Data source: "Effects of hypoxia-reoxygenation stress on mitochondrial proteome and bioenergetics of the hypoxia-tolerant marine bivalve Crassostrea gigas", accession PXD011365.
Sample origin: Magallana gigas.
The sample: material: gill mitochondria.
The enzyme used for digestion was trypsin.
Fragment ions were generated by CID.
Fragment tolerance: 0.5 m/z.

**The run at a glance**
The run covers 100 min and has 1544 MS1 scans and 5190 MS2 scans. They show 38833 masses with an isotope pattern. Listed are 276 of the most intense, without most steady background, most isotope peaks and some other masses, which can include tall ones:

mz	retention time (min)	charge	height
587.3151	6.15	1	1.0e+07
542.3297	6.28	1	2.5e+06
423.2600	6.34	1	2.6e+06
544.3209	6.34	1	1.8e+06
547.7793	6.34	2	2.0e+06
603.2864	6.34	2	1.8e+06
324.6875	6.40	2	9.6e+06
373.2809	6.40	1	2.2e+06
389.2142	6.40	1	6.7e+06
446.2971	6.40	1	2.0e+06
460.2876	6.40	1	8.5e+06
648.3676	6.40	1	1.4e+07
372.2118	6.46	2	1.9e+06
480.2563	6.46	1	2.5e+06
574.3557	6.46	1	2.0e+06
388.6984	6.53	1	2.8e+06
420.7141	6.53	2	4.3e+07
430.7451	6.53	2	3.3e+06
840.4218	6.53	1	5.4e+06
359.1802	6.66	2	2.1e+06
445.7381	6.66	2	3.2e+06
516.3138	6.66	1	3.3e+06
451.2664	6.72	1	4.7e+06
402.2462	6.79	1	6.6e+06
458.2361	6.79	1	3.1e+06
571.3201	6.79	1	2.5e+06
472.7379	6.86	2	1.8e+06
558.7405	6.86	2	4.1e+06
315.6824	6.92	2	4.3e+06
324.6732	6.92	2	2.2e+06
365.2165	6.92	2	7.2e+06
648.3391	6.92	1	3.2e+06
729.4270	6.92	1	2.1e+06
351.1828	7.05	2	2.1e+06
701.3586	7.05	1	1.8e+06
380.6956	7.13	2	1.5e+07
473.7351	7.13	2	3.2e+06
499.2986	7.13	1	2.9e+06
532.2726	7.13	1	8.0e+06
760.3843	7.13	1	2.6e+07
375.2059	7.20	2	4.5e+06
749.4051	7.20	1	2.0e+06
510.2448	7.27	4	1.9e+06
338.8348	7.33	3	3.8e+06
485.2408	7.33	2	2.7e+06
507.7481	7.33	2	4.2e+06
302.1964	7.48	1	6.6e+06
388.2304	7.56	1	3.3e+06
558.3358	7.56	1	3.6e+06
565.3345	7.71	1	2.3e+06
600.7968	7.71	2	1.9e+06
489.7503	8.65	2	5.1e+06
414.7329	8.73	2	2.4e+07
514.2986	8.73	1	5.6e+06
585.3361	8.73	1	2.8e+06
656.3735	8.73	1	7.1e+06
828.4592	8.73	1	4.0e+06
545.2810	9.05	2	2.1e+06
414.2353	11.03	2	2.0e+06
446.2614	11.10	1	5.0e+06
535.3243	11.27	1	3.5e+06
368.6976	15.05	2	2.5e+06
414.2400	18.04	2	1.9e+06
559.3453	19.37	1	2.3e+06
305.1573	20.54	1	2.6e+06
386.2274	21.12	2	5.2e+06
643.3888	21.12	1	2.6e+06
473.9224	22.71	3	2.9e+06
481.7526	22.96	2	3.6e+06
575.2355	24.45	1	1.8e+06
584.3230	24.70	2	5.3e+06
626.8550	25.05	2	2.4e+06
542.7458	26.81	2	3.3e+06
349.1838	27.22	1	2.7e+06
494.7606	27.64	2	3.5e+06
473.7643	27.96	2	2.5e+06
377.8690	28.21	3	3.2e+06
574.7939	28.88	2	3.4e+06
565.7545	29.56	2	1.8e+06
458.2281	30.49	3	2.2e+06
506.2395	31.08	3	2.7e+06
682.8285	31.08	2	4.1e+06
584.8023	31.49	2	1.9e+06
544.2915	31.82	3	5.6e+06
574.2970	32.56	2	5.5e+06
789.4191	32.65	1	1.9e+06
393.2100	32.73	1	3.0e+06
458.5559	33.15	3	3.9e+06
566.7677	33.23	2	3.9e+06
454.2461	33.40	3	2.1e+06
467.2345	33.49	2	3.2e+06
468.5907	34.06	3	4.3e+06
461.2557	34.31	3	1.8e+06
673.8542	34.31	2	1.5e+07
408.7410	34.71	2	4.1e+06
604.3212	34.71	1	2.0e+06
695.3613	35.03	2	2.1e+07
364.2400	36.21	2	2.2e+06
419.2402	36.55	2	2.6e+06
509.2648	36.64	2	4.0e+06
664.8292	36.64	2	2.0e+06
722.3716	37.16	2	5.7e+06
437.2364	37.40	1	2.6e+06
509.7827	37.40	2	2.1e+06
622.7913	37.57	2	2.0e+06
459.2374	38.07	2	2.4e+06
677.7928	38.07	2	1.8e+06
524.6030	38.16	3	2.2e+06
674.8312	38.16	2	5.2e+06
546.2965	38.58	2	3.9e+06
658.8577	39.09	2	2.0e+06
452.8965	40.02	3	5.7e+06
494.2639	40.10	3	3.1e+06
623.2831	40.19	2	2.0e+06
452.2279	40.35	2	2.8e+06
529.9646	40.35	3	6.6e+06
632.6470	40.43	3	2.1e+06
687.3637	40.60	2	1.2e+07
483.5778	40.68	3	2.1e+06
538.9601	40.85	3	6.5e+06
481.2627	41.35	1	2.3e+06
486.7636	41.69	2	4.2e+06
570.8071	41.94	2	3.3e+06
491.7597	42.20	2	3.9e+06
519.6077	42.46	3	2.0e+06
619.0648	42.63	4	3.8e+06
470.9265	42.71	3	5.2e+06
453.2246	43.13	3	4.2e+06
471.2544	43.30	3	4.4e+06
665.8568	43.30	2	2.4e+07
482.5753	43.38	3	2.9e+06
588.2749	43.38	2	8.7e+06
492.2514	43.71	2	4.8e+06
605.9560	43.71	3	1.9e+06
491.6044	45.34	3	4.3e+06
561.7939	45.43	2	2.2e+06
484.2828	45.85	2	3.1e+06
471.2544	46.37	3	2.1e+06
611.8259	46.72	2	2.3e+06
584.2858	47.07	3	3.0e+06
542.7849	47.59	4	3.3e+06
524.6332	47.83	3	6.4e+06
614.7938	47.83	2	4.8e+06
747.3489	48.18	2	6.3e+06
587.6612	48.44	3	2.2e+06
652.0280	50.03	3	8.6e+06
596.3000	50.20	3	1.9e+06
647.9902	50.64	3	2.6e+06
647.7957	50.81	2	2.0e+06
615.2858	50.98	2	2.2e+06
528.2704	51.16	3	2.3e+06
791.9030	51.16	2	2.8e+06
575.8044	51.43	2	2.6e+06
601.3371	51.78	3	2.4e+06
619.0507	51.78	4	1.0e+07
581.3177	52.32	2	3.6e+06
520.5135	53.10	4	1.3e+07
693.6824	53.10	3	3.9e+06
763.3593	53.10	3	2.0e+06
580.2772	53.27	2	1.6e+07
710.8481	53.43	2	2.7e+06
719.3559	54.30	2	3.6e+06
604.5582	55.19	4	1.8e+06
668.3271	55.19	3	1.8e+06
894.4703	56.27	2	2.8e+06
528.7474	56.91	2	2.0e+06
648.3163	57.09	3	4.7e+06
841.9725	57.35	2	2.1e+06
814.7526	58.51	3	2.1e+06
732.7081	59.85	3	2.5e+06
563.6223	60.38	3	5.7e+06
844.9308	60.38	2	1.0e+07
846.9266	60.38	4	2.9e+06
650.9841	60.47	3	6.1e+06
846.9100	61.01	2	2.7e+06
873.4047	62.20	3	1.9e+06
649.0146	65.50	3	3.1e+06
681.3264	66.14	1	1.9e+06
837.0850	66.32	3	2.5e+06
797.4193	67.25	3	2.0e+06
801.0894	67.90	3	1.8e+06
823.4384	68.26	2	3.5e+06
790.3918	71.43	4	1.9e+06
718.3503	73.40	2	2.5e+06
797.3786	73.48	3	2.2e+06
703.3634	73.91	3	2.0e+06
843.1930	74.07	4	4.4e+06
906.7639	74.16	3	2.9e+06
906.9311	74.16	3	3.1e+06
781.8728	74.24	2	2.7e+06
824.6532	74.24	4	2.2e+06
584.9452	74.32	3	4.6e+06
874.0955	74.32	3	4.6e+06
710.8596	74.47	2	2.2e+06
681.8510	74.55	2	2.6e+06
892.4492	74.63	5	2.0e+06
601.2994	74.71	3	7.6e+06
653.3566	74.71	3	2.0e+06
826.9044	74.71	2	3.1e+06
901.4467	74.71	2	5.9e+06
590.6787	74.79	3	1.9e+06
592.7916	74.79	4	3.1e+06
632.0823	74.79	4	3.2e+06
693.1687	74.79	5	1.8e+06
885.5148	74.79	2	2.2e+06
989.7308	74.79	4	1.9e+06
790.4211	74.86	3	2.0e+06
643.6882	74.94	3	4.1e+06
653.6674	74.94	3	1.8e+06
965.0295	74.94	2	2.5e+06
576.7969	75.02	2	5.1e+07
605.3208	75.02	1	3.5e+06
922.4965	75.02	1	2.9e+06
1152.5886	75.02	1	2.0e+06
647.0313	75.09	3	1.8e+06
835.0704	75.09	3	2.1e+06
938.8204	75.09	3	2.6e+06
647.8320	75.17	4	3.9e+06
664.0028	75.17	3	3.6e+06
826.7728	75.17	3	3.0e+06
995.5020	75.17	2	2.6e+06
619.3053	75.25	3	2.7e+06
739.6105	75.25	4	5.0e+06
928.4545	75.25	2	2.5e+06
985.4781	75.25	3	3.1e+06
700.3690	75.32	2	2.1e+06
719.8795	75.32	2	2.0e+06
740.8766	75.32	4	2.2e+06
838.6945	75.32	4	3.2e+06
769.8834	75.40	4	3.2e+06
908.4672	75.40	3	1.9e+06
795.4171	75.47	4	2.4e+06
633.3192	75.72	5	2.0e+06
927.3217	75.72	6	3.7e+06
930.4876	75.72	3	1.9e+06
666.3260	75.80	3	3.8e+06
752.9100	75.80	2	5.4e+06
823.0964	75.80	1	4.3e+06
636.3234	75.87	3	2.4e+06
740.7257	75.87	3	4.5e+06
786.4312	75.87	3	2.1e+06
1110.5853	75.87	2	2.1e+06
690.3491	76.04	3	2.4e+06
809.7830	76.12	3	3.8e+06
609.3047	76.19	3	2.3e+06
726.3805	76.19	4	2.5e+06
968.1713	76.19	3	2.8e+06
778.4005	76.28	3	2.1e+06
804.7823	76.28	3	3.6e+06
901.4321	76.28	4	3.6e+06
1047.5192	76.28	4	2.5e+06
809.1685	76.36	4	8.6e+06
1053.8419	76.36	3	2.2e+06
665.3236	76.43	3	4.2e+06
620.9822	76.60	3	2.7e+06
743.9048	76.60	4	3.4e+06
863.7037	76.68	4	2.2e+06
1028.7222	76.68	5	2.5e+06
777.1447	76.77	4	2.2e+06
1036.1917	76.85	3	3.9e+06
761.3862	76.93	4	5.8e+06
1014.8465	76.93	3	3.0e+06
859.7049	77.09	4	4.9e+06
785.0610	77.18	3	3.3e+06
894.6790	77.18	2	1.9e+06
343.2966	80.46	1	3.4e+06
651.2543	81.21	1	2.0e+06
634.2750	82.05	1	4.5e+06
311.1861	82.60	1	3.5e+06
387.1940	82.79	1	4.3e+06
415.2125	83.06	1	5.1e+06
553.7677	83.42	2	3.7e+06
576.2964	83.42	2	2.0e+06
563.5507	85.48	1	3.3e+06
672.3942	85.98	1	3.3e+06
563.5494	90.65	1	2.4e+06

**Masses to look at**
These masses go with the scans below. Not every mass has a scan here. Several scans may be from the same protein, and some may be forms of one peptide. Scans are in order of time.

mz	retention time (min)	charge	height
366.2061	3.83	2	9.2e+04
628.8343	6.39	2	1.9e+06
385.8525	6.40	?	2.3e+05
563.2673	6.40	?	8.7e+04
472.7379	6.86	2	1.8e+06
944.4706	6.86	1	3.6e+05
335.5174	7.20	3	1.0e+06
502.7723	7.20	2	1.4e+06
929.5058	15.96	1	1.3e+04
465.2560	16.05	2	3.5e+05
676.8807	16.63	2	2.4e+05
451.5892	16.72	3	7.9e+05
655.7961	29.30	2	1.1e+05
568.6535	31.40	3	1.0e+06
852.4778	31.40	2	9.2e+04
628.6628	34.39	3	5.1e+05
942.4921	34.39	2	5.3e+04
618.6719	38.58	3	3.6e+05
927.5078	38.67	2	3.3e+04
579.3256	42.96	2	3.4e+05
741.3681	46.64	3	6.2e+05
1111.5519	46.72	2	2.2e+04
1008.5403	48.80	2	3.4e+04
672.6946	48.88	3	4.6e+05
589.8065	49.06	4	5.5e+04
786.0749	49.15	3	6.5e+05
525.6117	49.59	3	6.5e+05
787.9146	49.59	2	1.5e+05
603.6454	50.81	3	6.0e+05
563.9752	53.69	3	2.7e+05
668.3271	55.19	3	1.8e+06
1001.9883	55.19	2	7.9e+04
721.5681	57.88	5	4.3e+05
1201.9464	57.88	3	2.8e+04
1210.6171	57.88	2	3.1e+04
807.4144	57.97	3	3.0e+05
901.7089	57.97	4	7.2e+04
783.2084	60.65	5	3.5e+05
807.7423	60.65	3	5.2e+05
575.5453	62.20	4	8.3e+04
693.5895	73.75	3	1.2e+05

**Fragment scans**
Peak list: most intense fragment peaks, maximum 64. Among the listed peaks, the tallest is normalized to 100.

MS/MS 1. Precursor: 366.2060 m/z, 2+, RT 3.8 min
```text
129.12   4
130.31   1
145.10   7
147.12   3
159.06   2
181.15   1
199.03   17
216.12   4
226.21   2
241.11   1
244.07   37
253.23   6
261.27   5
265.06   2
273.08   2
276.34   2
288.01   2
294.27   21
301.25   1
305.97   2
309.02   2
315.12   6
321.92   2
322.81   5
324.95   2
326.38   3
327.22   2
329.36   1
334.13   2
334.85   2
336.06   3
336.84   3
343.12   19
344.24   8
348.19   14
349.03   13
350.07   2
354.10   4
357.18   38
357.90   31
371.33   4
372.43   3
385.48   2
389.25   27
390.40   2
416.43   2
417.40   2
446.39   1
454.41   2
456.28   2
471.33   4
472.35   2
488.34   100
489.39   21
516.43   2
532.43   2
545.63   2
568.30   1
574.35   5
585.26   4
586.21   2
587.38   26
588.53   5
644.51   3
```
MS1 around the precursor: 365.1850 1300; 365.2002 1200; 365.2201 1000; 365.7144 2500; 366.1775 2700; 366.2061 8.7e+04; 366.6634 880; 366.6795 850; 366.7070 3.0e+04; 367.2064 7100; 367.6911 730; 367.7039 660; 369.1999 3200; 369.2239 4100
Fragment annotation:
- y1 +K, 147.12
- y2 +N, 261.27
- y3 +Q, 389.25
- y4 +V, 488.34
- y5 +V, 587.38
- y5 2+, 294.27
- b2 +SG, 145.10
- b3 +V, 244.07
- b4 +V, 343.12
- b6 +QN, 585.26
- y1-H2O, 129.12
- y3-H2O, 371.33
- b3-H2O, 226.21
- a3, 216.12
- parent-H2O 2+, 357.18
- y3 13C, 390.40
- y4 13C, 489.39
- y5 13C, 588.53
Putative peptide: SGVVQNK
Confidence in the match: high
Source protein: Filamin-C (CGI_10003521, K1PW06, Magallana gigas)

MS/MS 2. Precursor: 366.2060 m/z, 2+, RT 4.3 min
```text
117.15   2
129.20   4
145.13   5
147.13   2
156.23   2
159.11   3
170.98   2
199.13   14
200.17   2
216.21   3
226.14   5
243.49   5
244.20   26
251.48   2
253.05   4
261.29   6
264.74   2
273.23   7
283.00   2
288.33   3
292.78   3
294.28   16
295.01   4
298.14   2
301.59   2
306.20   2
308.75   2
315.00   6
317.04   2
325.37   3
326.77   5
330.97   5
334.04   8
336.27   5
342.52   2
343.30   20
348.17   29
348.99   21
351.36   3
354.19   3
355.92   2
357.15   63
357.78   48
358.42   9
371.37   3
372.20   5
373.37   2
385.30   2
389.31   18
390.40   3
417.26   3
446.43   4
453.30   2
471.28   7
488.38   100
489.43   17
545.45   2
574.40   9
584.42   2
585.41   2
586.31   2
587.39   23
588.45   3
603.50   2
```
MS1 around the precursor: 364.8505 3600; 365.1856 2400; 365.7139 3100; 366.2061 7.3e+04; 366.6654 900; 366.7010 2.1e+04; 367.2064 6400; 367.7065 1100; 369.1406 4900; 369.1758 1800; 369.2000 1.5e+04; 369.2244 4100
Same precursor as scan 1. Shared peaks include scan 1's b3, b4, b6, y2, y3, y4, y5 and y5 2+.
Fragment annotation:
- y2 +NK, 261.29
- y3 +Q, 389.31
- y4 +V, 488.38
- y5 +V, 587.39
- y5 2+, 294.28
- b2 +SG, 145.13
- b3 +V, 244.20
- b4 +V, 343.30
- b6 +QN, 585.41
- y1-H2O, 129.20
- b3-H2O, 226.14
- a3, 216.21
- parent-H2O 2+, 357.15
- y3 13C, 390.40
- y4 13C, 489.43
- y5 13C, 588.45
Putative peptide: SGVVQNK
Confidence in the match: high
Source protein: Filamin-C (CGI_10003521, K1PW06, Magallana gigas)

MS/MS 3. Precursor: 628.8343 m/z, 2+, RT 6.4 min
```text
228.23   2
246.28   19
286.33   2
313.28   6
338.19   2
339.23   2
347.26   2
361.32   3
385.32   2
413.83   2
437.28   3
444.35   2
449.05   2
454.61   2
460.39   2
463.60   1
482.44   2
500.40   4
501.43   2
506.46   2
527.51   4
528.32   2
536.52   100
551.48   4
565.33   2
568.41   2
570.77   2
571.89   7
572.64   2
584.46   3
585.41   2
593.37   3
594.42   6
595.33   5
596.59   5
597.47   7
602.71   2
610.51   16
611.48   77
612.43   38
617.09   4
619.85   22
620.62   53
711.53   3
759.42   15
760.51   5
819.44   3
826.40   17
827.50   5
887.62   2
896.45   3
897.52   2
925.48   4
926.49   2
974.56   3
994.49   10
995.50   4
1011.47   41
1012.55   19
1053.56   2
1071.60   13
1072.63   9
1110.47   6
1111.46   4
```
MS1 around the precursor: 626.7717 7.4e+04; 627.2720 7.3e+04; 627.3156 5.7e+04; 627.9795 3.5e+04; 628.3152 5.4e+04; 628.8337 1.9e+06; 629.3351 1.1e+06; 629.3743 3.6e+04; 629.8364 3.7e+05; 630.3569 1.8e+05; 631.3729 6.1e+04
Fragment annotation:
- y2 +VK, 246.28
- y3 +D, 361.32
- y4 +V, 460.39
- y7 +GQN, 759.42
- y8 2+ +K, 444.35
- y9 +S, 974.56
- y10 +P, 1071.60
- y10 2+, 536.52
- y11 2+ +A, 571.89
- b9, 896.45
- b10 +D, 1011.47
- b11 +V, 1110.47
- y2-H2O, 228.23
- y10-H2O, 1053.56
- b10-NH3, 994.49
- parent-H2O 2+, 619.85
- y7 13C, 760.51
- b9 13C, 897.52
- b10-NH3 13C, 995.50
- b10 13C, 1012.55
- y10 13C, 1072.63
- b11 13C, 1111.46
Putative peptide: NAPSKGQNVDVK
Confidence in the match: high
Source protein: Filamin-C (CGI_10003521, K1PW06, Magallana gigas)

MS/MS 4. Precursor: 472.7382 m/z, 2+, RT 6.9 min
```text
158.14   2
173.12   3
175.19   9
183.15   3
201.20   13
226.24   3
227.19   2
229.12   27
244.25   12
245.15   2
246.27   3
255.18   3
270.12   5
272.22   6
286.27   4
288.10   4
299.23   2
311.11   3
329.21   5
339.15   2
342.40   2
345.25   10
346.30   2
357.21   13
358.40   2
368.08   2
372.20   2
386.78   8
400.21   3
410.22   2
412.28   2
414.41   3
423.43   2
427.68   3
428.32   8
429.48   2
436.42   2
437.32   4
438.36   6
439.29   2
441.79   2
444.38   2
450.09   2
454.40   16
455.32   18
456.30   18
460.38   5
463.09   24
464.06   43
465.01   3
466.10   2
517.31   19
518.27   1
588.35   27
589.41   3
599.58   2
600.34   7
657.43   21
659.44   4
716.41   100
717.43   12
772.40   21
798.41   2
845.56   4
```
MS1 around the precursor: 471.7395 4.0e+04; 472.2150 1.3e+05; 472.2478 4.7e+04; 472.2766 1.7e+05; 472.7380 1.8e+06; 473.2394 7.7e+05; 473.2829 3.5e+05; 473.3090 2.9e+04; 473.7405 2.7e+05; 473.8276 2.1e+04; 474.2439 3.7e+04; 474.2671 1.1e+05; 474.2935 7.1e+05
Fragment annotation:
- y3 +PTK, 345.25
- y4 +D, 460.38
- y5 +G, 517.31
- y6 +A, 588.35
- y7 +A, 659.44
- y8 +G, 716.41
- y9 +E, 845.56
- y9 2+, 423.43
- b2 +VE, 229.12
- b3 +G, 286.27
- b4 +A, 357.21
- b5 +A, 428.32
- b7 +GD, 600.34
- b9 +PT, 798.41
- b5-H2O, 410.22
- a2, 201.20
- a4, 329.21
- parent-H2O 2+, 464.06
- b4 13C, 358.40
- b5 13C, 429.48
- y5 13C, 518.27
- y6 13C, 589.41
- y8 13C, 717.43
Putative peptide: VEGAAGDPTK
Confidence in the match: high
Source protein: Filamin-C (CGI_10003521, K1PW06, Magallana gigas)

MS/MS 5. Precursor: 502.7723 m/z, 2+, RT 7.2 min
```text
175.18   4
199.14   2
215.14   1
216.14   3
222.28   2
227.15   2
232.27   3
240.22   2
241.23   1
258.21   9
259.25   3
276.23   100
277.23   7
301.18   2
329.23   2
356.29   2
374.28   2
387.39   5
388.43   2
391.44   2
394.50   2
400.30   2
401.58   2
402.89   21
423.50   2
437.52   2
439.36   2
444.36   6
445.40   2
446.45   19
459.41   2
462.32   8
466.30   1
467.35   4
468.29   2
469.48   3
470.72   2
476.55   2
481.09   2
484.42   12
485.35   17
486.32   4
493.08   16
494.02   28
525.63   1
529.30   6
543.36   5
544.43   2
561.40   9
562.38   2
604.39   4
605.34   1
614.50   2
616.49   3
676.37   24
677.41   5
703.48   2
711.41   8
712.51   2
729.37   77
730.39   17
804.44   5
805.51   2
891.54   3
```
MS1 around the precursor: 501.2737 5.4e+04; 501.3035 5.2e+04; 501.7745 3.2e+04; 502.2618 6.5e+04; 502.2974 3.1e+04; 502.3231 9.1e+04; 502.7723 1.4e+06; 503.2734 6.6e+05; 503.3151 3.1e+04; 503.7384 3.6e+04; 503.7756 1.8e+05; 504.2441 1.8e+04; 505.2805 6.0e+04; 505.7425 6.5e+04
Fragment annotation:
- y1 +R, 175.18
- y2 +T, 276.23
- y4 +AD, 462.32
- y5 +V, 561.40
- y6 +D, 676.37
- y7 +K, 804.44
- y7 2+, 402.89
- y8 +S, 891.54
- y8 2+, 446.45
- b3 +ISK, 329.23
- b7, 729.37
- y2-H2O, 258.21
- b7-H2O, 711.41
- parent-H2O 2+, 494.02
- y5 13C, 562.38
- y6 13C, 677.41
- b7 13C, 730.39
- y7 13C, 805.51
Putative peptide: ISKDVADTR
Confidence in the match: high
Source protein: Filamin-C (CGI_10003521, K1PW06, Magallana gigas)

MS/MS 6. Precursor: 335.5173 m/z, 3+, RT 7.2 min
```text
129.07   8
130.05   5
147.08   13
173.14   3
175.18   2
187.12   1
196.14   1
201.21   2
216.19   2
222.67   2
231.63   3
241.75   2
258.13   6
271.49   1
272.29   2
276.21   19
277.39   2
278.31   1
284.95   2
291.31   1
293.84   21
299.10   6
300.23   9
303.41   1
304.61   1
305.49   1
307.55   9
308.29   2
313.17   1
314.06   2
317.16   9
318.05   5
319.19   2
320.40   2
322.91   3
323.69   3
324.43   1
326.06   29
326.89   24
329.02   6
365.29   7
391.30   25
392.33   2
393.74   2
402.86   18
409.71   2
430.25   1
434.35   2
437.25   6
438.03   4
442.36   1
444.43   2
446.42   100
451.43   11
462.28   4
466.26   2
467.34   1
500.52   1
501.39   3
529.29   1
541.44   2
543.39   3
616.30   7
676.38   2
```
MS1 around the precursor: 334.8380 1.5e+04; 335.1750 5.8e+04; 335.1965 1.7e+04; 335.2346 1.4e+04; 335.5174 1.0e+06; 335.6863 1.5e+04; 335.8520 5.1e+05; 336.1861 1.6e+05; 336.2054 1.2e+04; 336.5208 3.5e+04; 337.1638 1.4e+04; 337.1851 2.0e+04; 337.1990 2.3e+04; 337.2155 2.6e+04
The same neutral mass as scan 5, in a different charge state and at about the same time. Recurring here: that scan's y2, y4, y6, y7 2+ and y8 2+.
Fragment annotation:
- y2 +TR, 276.21
- y3 +D, 391.30
- y4 +A, 462.28
- y4 2+, 231.63
- y6 +DV, 676.38
- y7 2+ +K, 402.86
- y8 2+ +S, 446.42
- b2 +IS, 201.21
- b5 +KDV, 543.39
- b6 2+ +A, 307.55
- b7 2+ +D, 365.29
- y2-H2O, 258.13
- a2, 173.14
- y3 13C, 392.33
Putative peptide: ISKDVADTR
Confidence in the match: high
Source protein: Filamin-C (CGI_10003521, K1PW06, Magallana gigas)

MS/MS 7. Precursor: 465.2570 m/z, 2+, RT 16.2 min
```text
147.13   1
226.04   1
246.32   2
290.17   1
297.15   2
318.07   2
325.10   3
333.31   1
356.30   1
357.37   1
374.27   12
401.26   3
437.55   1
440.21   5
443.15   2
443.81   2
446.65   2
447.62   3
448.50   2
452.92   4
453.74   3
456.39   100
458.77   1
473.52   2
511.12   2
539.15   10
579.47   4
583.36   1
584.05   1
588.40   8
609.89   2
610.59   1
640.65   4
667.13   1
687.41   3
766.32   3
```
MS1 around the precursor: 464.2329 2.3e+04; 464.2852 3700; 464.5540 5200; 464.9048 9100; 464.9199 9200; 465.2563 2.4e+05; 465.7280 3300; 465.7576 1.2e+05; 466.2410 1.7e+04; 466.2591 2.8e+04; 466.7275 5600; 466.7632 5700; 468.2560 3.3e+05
Fragment annotation:
- y3 +QVK, 374.27
- y4 +V, 473.52
- y5 +D, 588.40
- y6 +V, 687.41
- y7 2+ +N, 401.26
- b3-NH3, 325.10
- b4-NH3, 440.21
- b5-NH3, 539.15
- b7-NH3, 766.32
- parent-H2O 2+, 456.39
Putative peptide: QNVDVQVK
Confidence in the match: high
Source protein: Filamin-C (CGI_10003521, K1PW06, Magallana gigas)

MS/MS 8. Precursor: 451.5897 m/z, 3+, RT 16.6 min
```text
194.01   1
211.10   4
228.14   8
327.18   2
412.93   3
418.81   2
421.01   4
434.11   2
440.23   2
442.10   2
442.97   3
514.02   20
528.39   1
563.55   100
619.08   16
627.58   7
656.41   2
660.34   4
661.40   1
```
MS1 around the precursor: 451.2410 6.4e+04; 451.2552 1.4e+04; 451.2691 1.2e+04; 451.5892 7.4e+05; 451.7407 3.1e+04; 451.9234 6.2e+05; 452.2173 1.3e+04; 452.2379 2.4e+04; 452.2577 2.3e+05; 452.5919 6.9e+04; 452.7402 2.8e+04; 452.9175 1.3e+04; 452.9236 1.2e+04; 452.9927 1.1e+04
Fragment annotation:
- y6, 656.41
- y8 2+ +PS, 421.01
- y10 2+ +GE, 514.02
- y11 2+ +V, 563.55
- y12 2+ +Q, 627.58
- y12 3+, 418.81
- b2 +VQ, 228.14
- b3 +V, 327.18
- b2-NH3, 211.10
Putative peptide: VQVGEPSKPANVK
Confidence in the match: high
Source protein: Filamin-C (CGI_10003521, K1PW06, Magallana gigas)

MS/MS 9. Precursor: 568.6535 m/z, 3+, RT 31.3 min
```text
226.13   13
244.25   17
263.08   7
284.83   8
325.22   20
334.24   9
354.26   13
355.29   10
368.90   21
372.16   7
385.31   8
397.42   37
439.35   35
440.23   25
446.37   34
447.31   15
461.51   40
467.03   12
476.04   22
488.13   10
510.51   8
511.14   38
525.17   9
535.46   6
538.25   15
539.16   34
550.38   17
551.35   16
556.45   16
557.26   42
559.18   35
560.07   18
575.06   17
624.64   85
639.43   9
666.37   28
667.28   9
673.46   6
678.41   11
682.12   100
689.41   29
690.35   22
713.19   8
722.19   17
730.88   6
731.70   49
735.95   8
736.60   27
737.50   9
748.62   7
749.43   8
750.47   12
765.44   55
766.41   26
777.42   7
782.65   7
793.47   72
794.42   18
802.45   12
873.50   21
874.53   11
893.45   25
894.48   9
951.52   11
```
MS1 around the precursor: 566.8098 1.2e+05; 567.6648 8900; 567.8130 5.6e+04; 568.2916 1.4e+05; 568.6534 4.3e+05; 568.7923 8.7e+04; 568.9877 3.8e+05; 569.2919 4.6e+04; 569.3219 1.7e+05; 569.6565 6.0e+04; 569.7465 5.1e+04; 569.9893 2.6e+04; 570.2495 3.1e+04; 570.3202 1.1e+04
Fragment annotation:
- y2 +PK, 244.25
- y3 +Q, 372.16
- y5 2+ +PV, 284.83
- y6 +A, 639.43
- y7 +P, 736.60
- y7 2+, 368.90
- y8 +G, 793.47
- y8 2+, 397.42
- y9 2+ +K, 461.51
- y10 2+ +V, 511.14
- y11 2+ +Q, 575.06
- y12 2+ +V, 624.64
- y13 2+ +D, 682.12
- y14 2+ +V, 731.70
- y14 3+, 488.13
- b5, 556.45
- b14 2+, 730.88
- y3-H2O, 354.26
- y5-H2O, 550.38
- b3-NH3, 325.22
- b5-H2O, 538.25
- b6-H2O, 666.37
- b7-H2O, 765.44
- y2-H2O or b2-NH3, 226.13
- b6-H2O 13C, 667.28
- y7 13C, 737.50
- y8 13C, 794.42
Putative peptide: QNVDVQVKGPAPVQPK
Confidence in the match: high
Source protein: Filamin-C (CGI_10003521, K1PW06, Magallana gigas)

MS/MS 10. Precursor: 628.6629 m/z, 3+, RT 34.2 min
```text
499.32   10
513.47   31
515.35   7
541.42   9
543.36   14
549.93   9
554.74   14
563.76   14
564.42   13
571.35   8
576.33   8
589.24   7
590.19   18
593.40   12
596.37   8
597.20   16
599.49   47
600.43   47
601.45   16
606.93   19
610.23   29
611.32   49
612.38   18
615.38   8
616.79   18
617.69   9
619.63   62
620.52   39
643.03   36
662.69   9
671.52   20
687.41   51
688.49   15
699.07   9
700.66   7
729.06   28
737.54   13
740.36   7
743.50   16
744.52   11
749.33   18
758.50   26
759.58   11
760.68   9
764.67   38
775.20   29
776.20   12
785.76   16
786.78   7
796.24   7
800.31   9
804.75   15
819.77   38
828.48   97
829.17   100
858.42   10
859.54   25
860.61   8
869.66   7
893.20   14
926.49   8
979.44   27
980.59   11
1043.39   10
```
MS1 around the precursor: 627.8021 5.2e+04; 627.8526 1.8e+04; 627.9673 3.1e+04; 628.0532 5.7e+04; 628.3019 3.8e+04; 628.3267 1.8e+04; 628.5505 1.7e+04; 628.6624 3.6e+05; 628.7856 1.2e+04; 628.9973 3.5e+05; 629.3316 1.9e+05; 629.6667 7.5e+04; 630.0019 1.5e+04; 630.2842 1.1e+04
Fragment annotation:
- y5, 543.36
- y7 +SG, 687.41
- y8 +A, 758.50
- y9 +T, 859.54
- y14 2+, 700.66
- y15 2+ +G, 729.06
- y16 2+ +A, 764.67
- y18 2+ +GA, 828.48
- y19 2+ +E, 893.20
- b10, 926.49
- b11 2+ +V, 513.47
- b13 2+ +TA, 599.49
- b15 2+ +SG, 671.52
- b19 2+, 869.66
- b14 2+ or y13 2+, 643.03
- y7 13C, 688.49
- y8 13C, 759.58
- y9 13C, 860.61
Putative peptide: VEGAAGDPTKVTASGPGLEK
Confidence in the match: high
Source protein: Filamin-C (CGI_10003521, K1PW06, Magallana gigas)

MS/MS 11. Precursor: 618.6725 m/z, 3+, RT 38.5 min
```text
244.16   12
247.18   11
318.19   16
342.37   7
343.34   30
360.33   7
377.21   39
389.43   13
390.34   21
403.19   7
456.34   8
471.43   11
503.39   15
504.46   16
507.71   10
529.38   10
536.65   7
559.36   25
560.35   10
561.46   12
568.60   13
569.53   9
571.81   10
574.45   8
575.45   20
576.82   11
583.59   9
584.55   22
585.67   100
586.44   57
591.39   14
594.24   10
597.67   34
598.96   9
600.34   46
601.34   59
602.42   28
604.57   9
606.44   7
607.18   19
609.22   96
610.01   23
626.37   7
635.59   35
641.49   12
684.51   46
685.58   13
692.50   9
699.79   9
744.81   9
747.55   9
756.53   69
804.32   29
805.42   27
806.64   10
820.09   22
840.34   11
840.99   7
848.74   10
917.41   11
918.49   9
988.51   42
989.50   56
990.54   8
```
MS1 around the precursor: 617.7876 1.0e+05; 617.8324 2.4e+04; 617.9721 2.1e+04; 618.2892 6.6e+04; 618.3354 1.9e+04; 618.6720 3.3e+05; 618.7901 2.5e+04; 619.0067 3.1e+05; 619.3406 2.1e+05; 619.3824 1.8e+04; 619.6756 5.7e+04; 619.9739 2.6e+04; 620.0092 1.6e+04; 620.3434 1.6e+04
Fragment annotation:
- y3 +PAR, 343.34
- y4 +Q, 471.43
- y6 +VN, 684.51
- y12 2+, 598.96
- b4, 504.46
- b5 +G, 561.46
- b11 2+, 536.65
- b13 2+ +VV, 635.59
- b14 2+ +N, 692.50
- b15 2+ +Q, 756.53
- b6-NH3, 641.49
- b13-H2O 2+, 626.37
- y5 or b12 2+, 585.67
- y6 13C, 685.58
Putative peptide: IRAYGPGLEGGVVNQPAR
Confidence in the match: high
Source protein: Filamin-C (CGI_10003521, K1PW06, Magallana gigas)

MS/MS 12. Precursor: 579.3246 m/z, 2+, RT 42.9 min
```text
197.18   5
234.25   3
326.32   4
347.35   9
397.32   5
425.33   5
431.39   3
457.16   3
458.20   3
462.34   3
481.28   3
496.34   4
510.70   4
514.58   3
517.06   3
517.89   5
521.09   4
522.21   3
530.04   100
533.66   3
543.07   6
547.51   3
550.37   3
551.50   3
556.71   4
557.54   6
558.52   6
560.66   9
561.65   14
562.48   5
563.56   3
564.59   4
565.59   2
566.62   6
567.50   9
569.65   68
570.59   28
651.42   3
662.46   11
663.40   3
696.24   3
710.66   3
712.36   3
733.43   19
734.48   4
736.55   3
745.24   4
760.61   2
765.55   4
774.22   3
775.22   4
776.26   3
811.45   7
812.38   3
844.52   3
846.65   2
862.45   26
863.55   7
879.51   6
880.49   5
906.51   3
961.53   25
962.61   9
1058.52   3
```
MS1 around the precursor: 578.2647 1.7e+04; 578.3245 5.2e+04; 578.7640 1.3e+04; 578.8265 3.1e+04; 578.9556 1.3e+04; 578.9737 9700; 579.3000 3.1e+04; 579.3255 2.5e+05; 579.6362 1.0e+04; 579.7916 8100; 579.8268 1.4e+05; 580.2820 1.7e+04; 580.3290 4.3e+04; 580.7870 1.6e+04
Fragment annotation:
- y2 +SK, 234.25
- y3 +L, 347.35
- y4 +D, 462.34
- y6 +SI, 662.46
- y7 +A, 733.43
- y8 +E, 862.45
- y9 +V, 961.53
- y9 2+, 481.28
- y10 +P, 1058.52
- y10 2+, 530.04
- b2 +VP, 197.18
- b4 +VE, 425.33
- b5 +A, 496.34
- b8 +SID, 811.45
- y8-H2O, 844.52
- b9-H2O, 906.51
- a4, 397.32
- y6 13C, 663.40
- y7 13C, 734.48
- b8 13C, 812.38
- y8 13C, 863.55
- y9 13C, 962.61
Putative peptide: VPVEASIDLSK
Confidence in the match: high
Source protein: Filamin-C (CGI_10003521, K1PW06, Magallana gigas)

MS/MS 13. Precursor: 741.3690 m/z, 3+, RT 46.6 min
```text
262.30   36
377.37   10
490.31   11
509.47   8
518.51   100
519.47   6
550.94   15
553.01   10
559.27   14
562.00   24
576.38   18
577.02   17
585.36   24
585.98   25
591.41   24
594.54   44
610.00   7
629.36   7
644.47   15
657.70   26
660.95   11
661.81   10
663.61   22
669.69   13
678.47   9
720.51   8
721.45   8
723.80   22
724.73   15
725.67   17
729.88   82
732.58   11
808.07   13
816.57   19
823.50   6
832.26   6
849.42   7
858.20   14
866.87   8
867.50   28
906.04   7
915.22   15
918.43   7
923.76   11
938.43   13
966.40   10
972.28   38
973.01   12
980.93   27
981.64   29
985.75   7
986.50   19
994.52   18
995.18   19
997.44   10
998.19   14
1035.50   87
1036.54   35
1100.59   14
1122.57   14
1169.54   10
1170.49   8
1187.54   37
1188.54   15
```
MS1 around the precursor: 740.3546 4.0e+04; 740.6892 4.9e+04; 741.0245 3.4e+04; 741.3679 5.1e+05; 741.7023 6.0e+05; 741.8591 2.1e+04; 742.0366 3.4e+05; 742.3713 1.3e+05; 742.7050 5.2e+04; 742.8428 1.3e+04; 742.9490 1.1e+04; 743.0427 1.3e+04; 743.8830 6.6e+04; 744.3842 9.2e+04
Fragment annotation:
- y2 +SR, 262.30
- y3 +D, 377.37
- y4 +I, 490.31
- y5 +T, 591.41
- y7 +EF, 867.50
- y8 +A, 938.43
- y9 +P, 1035.50
- y9 2+, 518.51
- y10 +S, 1122.57
- y10 2+, 562.00
- y16 2+, 832.26
- y19 2+ +PGL, 966.40
- y19 3+, 644.47
- y20 2+ +G, 994.52
- y20 3+, 663.61
- b6, 559.27
- b11, 986.50
- b12 +N, 1100.59
- b12 2+, 550.94
- b13 +S, 1187.54
- b13 2+, 594.54
- b15 2+ +PA, 678.47
- b17 2+ +EF, 816.57
- b18 2+ +T, 866.87
- b19 2+ +I, 923.76
- b20 2+ +D, 980.93
- y6-H2O, 720.51
- y6-NH3, 721.45
- y7-H2O, 849.42
- y11-H2O 2+, 610.00
- y16-H2O 2+, 823.50
- y20-H2O 2+, 985.75
- b13-H2O 2+, 585.36
- b20-H2O 2+, 972.28
- y9 13C, 1036.54
- b13 13C, 1188.54
Putative peptide: AYGPGLKGGNANSPAEFTIDSR
Confidence in the match: high
Source protein: Filamin-C (CGI_10003521, K1PW06, Magallana gigas)

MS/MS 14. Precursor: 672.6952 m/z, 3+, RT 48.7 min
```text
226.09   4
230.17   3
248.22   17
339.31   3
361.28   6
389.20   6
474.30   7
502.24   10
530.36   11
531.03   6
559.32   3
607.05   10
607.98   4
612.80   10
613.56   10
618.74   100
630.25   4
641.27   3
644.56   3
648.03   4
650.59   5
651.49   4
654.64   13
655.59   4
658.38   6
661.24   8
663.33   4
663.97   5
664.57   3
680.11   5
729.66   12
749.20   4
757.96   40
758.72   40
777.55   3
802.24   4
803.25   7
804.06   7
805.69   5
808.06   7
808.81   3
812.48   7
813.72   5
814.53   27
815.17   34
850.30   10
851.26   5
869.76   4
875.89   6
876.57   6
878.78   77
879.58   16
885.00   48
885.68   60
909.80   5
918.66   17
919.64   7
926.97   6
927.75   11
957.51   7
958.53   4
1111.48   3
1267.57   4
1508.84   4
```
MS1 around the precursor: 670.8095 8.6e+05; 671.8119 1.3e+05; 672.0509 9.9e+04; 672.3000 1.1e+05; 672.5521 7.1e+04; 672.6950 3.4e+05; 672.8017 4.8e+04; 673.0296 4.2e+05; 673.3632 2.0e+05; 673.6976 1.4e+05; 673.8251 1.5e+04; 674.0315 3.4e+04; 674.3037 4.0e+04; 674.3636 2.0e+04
Fragment annotation:
- y2 +TK, 248.22
- y7, 777.55
- y10 2+ +GPK, 530.36
- y13 2+ +GIE, 680.11
- y14 2+ +V, 729.66
- y15 2+ +G, 757.96
- y16 2+ +I, 814.53
- y17 2+ +A, 850.30
- y18 2+ +G, 878.78
- y19 3+ +P, 618.74
- b4, 389.20
- b5 +I, 502.24
- b7 +GV, 658.38
- b10 +GIE, 957.51
- b12 +GP, 1111.48
- b18 2+, 885.00
- y2-H2O, 230.17
- a5, 474.30
- y19-NH3 3+ or y19-H2O 3+, 612.80
- b10 13C, 958.53
Putative peptide: YPGAIGVGIEGPKEATIDTK
Confidence in the match: high
Source protein: Filamin-C (CGI_10003521, K1PW06, Magallana gigas)

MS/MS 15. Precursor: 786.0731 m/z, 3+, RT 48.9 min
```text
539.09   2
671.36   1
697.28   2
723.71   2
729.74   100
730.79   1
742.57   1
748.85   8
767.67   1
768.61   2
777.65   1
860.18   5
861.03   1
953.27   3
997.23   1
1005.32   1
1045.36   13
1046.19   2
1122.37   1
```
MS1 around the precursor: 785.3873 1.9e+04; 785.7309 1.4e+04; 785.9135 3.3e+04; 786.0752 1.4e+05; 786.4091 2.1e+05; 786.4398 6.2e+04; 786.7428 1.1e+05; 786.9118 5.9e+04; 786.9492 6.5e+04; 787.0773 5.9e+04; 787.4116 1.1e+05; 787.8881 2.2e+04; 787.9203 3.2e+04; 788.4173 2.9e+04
Fragment annotation:
- y17 2+, 860.18
- y19 2+ +GE, 953.27
- y21 2+ +PS, 1045.36
- y22 3+ +P, 729.74
- y23 3+ +G, 748.85
Putative peptide: IGPPSGEPIDTTDSGVKAYGPGLK
Confidence in the match: fairly high
Source protein: Filamin-C (CGI_10003521, K1PW06, Magallana gigas)

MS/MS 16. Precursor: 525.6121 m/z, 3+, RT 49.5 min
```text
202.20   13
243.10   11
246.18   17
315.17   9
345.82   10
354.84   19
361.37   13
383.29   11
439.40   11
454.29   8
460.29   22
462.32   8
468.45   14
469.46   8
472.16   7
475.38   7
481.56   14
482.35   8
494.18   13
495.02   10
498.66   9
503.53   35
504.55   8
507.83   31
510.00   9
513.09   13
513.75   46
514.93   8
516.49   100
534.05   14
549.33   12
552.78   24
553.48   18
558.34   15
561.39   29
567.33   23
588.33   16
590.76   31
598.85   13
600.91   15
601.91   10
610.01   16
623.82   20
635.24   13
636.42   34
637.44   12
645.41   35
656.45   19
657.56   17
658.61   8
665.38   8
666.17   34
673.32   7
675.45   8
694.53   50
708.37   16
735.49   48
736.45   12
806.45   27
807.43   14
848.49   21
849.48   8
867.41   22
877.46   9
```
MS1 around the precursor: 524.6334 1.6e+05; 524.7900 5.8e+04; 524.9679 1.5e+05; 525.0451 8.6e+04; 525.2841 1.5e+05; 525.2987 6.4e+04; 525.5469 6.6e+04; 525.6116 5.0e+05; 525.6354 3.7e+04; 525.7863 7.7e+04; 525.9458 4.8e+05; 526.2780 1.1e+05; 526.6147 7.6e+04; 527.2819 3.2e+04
Fragment annotation:
- y2 +AR, 246.18
- y4 +VD, 460.29
- y5 +T, 561.39
- y6 +F, 708.37
- y6 2+, 354.84
- y11 2+, 610.01
- y12 2+ +A, 645.41
- b5, 472.16
- b9, 867.41
- b10 2+ +F, 507.83
- b11 2+ +T, 558.34
- b13 2+ +VD, 665.38
- b5-H2O, 454.29
- b11-H2O 2+, 549.33
- b12-H2O 2+, 598.85
Putative peptide: N(deam)GIADKPAVFTVDAR
Confidence in the match: high
Source protein: Filamin-C (CGI_10003521, K1PW06, Magallana gigas)

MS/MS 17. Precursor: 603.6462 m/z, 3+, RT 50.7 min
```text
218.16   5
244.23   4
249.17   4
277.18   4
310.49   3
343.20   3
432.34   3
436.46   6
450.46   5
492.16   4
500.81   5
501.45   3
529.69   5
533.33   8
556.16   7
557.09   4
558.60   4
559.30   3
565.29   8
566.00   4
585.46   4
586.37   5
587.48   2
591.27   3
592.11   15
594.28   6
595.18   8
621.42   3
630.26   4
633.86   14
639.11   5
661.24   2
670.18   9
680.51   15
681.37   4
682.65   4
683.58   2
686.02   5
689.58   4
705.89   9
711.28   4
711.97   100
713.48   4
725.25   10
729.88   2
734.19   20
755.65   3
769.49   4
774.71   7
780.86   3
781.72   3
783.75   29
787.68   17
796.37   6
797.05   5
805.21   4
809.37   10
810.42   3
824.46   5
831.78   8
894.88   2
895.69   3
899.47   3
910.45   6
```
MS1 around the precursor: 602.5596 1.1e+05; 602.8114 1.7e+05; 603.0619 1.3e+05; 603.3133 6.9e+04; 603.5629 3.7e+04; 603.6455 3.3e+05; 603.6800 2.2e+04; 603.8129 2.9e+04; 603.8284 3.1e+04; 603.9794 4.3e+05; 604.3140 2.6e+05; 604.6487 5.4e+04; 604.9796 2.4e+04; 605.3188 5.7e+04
Fragment annotation:
- y2 +AK, 218.16
- y4 +VD, 432.34
- y5 +T, 533.33
- y7 +EF, 809.37
- y8 +T, 910.45
- y11 2+ +NKW, 670.18
- y12 2+ +Q, 734.19
- y13 2+ +V, 783.75
- b3 +SGV, 244.23
- b4 +V, 343.20
- b7 +QNK, 713.48
- b8 +W, 899.47
- b10 2+ +TE, 565.29
- b15 2+, 831.78
- b14-H2O 2+, 787.68
- y6 or b12-H2O 2+, 680.51
- y12-H2O 2+ or y12-NH3 2+, 725.25
- y7 13C, 810.42
Putative peptide: SGVVQNKWTEFTVDAK
Confidence in the match: high
Source protein: Filamin-C (CGI_10003521, K1PW06, Magallana gigas)

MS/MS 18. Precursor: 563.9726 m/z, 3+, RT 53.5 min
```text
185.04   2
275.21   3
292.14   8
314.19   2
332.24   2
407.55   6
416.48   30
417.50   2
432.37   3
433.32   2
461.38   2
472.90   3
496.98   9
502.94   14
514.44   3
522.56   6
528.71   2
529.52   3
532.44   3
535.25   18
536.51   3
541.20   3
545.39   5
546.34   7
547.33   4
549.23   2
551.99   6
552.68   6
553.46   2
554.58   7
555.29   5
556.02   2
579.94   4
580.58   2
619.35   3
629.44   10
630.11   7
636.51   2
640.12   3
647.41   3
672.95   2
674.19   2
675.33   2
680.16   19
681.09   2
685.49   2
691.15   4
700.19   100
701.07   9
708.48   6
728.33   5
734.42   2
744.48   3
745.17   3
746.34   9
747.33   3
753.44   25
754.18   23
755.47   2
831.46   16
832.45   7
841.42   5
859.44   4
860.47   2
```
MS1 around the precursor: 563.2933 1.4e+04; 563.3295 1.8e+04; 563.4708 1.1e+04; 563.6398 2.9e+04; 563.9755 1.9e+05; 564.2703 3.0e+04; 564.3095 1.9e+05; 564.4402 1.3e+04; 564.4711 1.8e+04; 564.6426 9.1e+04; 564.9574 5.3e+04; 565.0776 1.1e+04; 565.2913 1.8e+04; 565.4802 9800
Fragment annotation:
- y4, 461.38
- y7 +DSA, 734.42
- y8 +P, 831.46
- y8 2+, 416.48
- y9 2+ +L, 472.90
- y12 2+ +VDV, 629.44
- y13 2+ +T, 680.16
- y14 2+ +F, 753.44
- y14 3+, 502.94
- y15 3+ +P, 535.25
- b2 +SP, 185.04
- b3 +F, 332.24
- b6 +TVD, 647.41
- b7 +V, 746.34
- b8 +L, 859.44
- b3-H2O, 314.19
- b7-H2O, 728.33
- b7 13C, 747.33
- y8 13C, 832.45
- b8 13C, 860.47
Putative peptide: SPFTVDVLPDSASKVK
Confidence in the match: high
Source protein: Filamin-C (CGI_10003521, K1PW06, Magallana gigas)

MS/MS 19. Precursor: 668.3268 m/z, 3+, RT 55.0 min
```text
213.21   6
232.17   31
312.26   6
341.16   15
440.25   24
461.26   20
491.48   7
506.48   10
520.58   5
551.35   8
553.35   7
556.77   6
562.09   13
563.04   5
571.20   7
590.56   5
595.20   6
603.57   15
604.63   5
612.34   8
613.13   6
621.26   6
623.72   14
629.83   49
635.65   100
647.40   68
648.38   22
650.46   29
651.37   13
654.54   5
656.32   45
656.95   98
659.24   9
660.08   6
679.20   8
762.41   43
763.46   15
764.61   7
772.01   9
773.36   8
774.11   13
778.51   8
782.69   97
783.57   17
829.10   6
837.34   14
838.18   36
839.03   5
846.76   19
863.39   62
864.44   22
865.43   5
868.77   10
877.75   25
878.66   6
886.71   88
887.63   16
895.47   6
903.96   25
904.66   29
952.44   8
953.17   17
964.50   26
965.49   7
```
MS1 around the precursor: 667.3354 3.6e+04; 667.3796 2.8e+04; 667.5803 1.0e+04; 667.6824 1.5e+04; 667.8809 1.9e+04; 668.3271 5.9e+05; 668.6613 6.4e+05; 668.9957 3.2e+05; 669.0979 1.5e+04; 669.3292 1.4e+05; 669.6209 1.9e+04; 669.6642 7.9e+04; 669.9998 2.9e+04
Fragment annotation:
- y2 +GR, 232.17
- y4 +ND, 461.26
- y5 +W, 647.40
- y6 +D, 762.41
- y7 +T, 863.39
- y8 +T, 964.50
- y13 2+, 782.69
- y14 2+ +Q, 846.76
- y15 2+ +D, 903.96
- y16 2+ +P, 952.44
- y16 3+, 635.65
- b3 +VPD, 312.26
- b4 +Q, 440.25
- b6 +PI, 650.46
- b7 +K, 778.51
- b9 2+ +NF, 520.58
- b13 2+, 772.01
- b14 2+ +N, 829.10
- b15 2+ +D, 886.71
- b10-H2O 2+, 562.09
- y5 13C, 648.38
- b6 13C, 651.37
- y6 13C, 763.46
- y7 13C, 864.44
- y8 13C, 965.49
Putative peptide: VPDQPIKNFTTDWNDGR
Confidence in the match: high
Source protein: Filamin-C (CGI_10003521, K1PW06, Magallana gigas)

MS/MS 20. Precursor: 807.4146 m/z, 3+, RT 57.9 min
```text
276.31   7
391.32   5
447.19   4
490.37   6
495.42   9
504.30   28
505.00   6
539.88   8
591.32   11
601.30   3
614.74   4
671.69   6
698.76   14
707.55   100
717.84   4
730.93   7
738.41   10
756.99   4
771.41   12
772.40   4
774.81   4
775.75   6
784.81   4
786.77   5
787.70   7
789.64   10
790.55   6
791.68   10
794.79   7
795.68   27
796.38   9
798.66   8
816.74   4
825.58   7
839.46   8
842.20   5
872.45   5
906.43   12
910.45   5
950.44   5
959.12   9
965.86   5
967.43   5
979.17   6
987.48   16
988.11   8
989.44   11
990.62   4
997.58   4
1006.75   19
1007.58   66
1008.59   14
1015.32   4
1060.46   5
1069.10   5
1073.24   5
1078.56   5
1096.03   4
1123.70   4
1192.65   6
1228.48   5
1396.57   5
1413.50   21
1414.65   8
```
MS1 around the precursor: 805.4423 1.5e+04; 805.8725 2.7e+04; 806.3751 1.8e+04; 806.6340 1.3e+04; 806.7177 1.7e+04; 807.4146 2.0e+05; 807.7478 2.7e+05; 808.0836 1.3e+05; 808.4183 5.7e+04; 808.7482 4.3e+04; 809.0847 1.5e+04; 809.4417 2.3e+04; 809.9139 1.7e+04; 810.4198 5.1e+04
Fragment annotation:
- y2 +TR, 276.31
- y3 +D, 391.32
- y4 +V, 490.37
- y5 +T, 591.32
- y6 +F, 738.41
- y7 +T, 839.46
- y9 +PA, 1007.58
- y10 +A, 1078.56
- y10 2+, 539.88
- y11 +N, 1192.65
- y14 2+ +GNA, 717.84
- y15 2+ +N, 774.81
- y16 2+ +T, 825.58
- y19 2+ +PGL, 959.12
- y20 2+ +G, 987.48
- y21 2+ +Y, 1069.10
- b4, 447.19
- b5 +G, 504.30
- b6 +P, 601.30
- b8 +GL, 771.41
- b9 +T, 872.45
- b13 2+, 614.74
- b15 2+ +NA, 707.55
- b17 2+ +PA, 791.68
- b22 2+, 1073.24
- b23 2+ +T, 1123.70
- y9-H2O, 989.44
- b19-H2O 2+, 906.43
- b21-H2O 2+, 1006.75
- b8 13C, 772.40
- y9-H2O 13C, 990.62
- y9 13C, 1008.59
Putative peptide: VIAYGPGLTNGNANAPATFTVDTR
Confidence in the match: high
Source protein: Filamin-C (CGI_10003521, K1PW06, Magallana gigas)

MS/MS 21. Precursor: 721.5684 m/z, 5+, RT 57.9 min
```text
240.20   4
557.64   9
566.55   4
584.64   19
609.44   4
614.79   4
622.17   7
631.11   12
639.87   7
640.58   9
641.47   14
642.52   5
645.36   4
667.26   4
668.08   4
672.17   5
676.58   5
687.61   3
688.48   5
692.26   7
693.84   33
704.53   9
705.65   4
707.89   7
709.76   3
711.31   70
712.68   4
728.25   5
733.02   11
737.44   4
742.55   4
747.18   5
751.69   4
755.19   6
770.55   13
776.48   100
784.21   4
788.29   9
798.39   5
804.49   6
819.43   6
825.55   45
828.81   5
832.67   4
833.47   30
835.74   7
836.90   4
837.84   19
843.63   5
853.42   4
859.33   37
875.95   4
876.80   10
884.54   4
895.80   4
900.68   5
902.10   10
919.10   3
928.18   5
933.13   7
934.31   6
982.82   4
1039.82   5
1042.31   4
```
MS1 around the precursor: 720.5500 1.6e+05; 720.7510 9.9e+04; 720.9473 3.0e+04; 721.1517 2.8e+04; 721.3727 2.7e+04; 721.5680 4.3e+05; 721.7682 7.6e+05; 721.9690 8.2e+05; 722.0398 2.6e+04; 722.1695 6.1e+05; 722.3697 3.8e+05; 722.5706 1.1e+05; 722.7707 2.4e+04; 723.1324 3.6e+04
Fragment annotation:
- y7, 641.47
- y8 +Y, 804.49
- y20 2+, 1039.82
- y20 3+, 693.84
- y22 3+ +FT, 776.48
- y23 3+ +F, 825.55
- b2-H2O, 240.20
- b8-H2O, 884.54
- b11-H2O 2+, 631.11
- b12-H2O 2+, 704.53
- y17 3+ or y6, 584.64
- y7 13C, 642.52
Putative peptide: EKPTPEGYQTFFTPTEVGPHKVEVTYGGSPVPK
Confidence in the match: fairly high
Source protein: Filamin-C (CGI_10003521, K1PW06, Magallana gigas)

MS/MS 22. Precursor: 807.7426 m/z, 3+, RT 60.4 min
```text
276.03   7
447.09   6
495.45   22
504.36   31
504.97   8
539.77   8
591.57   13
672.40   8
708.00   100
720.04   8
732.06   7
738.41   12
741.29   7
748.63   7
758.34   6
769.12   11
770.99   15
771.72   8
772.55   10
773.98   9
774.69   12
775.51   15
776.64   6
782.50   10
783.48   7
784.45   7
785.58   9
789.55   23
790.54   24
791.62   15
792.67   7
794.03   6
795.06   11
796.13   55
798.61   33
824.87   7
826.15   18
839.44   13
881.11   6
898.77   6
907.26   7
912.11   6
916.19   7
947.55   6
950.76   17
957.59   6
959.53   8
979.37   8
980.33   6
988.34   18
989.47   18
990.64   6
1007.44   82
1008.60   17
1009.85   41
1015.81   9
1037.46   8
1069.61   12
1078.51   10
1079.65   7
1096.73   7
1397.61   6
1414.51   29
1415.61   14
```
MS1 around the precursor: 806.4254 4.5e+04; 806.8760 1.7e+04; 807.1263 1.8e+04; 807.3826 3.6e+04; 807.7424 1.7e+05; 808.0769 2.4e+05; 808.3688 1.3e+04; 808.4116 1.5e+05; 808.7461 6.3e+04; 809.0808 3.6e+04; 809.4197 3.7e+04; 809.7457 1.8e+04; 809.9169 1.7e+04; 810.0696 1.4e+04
Relative to scan 20, this peptide measures about 0.98 Da heavier. The peaks in common include that scan's b15 2+, y2, y5, y6, y7, y9, y10 and y10 2+.
Fragment annotation:
- y2 +TR, 276.03
- y5 +TVD, 591.57
- y6 +F, 738.41
- y7 +T, 839.44
- y9 +PA, 1007.44
- y10 +A, 1078.51
- y10 2+, 539.77
- y15 2+, 775.51
- y16 2+ +T, 826.15
- y20 2+, 988.34
- y21 2+ +Y, 1069.61
- b5, 504.36
- b14 2+, 672.40
- b15 +A, 1414.51
- b15 2+, 708.00
- b19 2+, 916.19
- b15-NH3, 1397.61
- b20-H2O 2+, 957.59
- y19 2+ or a10, 959.53
- y9 13C, 1008.60
- y10 13C, 1079.65
- b15 13C, 1415.61
Putative peptide: VIAYGPGLTN(deam)GNANAPATFTVDTR
Confidence in the match: low
Other candidates: VIAYGPGLTNGN(deam)ANAPATFTVDTR (very low)
The site of the modification is ambiguous.
Source protein: Filamin-C (CGI_10003521, K1PW06, Magallana gigas), if the peptide is right

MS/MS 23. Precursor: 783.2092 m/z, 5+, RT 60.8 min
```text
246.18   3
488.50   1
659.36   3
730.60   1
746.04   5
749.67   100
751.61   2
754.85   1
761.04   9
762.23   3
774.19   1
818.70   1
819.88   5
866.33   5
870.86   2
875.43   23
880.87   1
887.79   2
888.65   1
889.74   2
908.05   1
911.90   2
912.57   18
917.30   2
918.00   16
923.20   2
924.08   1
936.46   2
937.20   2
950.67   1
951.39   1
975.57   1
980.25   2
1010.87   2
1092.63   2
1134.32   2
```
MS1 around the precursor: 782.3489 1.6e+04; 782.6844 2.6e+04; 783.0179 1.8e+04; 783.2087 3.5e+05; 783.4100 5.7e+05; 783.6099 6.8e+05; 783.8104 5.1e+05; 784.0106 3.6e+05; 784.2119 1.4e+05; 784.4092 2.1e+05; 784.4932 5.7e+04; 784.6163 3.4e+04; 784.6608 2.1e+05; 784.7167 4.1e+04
Fragment annotation:
- y2 +AR, 246.18
- b27 3+, 875.43
Putative peptide: IGPPSGEPIDTTDSGVKAYGPGLKN(deam)GIADKPAVFTVDAR
Confidence in the match: very low
Other candidates: IGPPSGEPIDTTDSGVKAYGPGLKNGIADKPAVFTVDAR picked at isotope +1 (very low)
A deamidated peptide is hard to tell from a heavier isotope of the unmodified one.
Source protein: Filamin-C (CGI_10003521, K1PW06, Magallana gigas), if the peptide is right

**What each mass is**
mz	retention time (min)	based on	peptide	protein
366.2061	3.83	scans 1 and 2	SGVVQNK	Filamin-C (K1PW06)
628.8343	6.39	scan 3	NAPSKGQNVDVK	Filamin-C (K1PW06)
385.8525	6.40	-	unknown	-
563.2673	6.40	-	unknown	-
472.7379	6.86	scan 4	VEGAAGDPTK	Filamin-C (K1PW06)
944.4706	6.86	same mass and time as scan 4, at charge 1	VEGAAGDPTK	Filamin-C (K1PW06)
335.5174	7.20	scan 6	ISKDVADTR	Filamin-C (K1PW06)
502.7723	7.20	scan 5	ISKDVADTR	Filamin-C (K1PW06)
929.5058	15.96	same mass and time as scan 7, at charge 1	QNVDVQVK	Filamin-C (K1PW06)
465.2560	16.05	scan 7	QNVDVQVK	Filamin-C (K1PW06)
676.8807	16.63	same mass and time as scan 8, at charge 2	VQVGEPSKPANVK	Filamin-C (K1PW06)
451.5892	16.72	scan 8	VQVGEPSKPANVK	Filamin-C (K1PW06)
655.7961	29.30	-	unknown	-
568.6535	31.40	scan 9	QNVDVQVKGPAPVQPK	Filamin-C (K1PW06)
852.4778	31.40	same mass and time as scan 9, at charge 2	QNVDVQVKGPAPVQPK	Filamin-C (K1PW06)
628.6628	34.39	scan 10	VEGAAGDPTKVTASGPGLEK	Filamin-C (K1PW06)
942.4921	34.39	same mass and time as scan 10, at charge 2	VEGAAGDPTKVTASGPGLEK	Filamin-C (K1PW06)
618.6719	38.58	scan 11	IRAYGPGLEGGVVNQPAR	Filamin-C (K1PW06)
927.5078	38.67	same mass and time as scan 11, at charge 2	IRAYGPGLEGGVVNQPAR	Filamin-C (K1PW06)
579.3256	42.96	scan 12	VPVEASIDLSK	Filamin-C (K1PW06)
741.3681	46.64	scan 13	AYGPGLKGGNANSPAEFTIDSR	Filamin-C (K1PW06)
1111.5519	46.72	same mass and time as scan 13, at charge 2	AYGPGLKGGNANSPAEFTIDSR	Filamin-C (K1PW06)
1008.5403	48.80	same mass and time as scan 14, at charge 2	YPGAIGVGIEGPKEATIDTK	Filamin-C (K1PW06)
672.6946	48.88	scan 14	YPGAIGVGIEGPKEATIDTK	Filamin-C (K1PW06)
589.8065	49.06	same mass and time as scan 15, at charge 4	IGPPSGEPIDTTDSGVKAYGPGLK	Filamin-C (K1PW06)
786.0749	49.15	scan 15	IGPPSGEPIDTTDSGVKAYGPGLK	Filamin-C (K1PW06)
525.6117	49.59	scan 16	N(deam)GIADKPAVFTVDAR	Filamin-C (K1PW06)
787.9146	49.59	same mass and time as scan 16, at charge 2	N(deam)GIADKPAVFTVDAR	Filamin-C (K1PW06)
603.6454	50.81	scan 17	SGVVQNKWTEFTVDAK	Filamin-C (K1PW06)
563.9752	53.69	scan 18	SPFTVDVLPDSASKVK	Filamin-C (K1PW06)
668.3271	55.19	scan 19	VPDQPIKNFTTDWNDGR	Filamin-C (K1PW06)
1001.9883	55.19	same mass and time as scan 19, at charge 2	VPDQPIKNFTTDWNDGR	Filamin-C (K1PW06)
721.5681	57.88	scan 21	EKPTPEGYQTFFTPTEVGPHKVEVTYGGSPVPK	Filamin-C (K1PW06)
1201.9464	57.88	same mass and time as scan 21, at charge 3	EKPTPEGYQTFFTPTEVGPHKVEVTYGGSPVPK	Filamin-C (K1PW06)
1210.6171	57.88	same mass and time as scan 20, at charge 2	VIAYGPGLTNGNANAPATFTVDTR	Filamin-C (K1PW06)
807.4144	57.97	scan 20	VIAYGPGLTNGNANAPATFTVDTR	Filamin-C (K1PW06)
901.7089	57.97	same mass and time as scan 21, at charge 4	EKPTPEGYQTFFTPTEVGPHKVEVTYGGSPVPK	Filamin-C (K1PW06)
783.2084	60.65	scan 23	IGPPSGEPIDTTDSGVKAYGPGLKN(deam)GIADKPAVFTVDAR (only a guess)	Filamin-C (K1PW06), if the peptide is right
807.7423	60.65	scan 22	VIAYGPGLTN(deam)GNANAPATFTVDTR (uncertain)	Filamin-C (K1PW06), if the peptide is right
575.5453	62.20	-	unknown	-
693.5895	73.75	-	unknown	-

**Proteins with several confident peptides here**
- Scans 1, 2, 3, 4, 5, 6, 7, 8, 9, 10, 11, 12, 13, 14, 15, 16, 17, 18, 19, 20 and 21: 19 peptides of Filamin-C (CGI_10003521, K1PW06, Magallana gigas). These scans cover residues 170-186, 425-444, 646-663, 751-766, 836-848, 932-942, 990-1060, 1256-1271, 1321-1356, 1407-1415, 1501-1539 and 1543-1562 of its 3016 residues. Scans 22 and 23 may belong here too.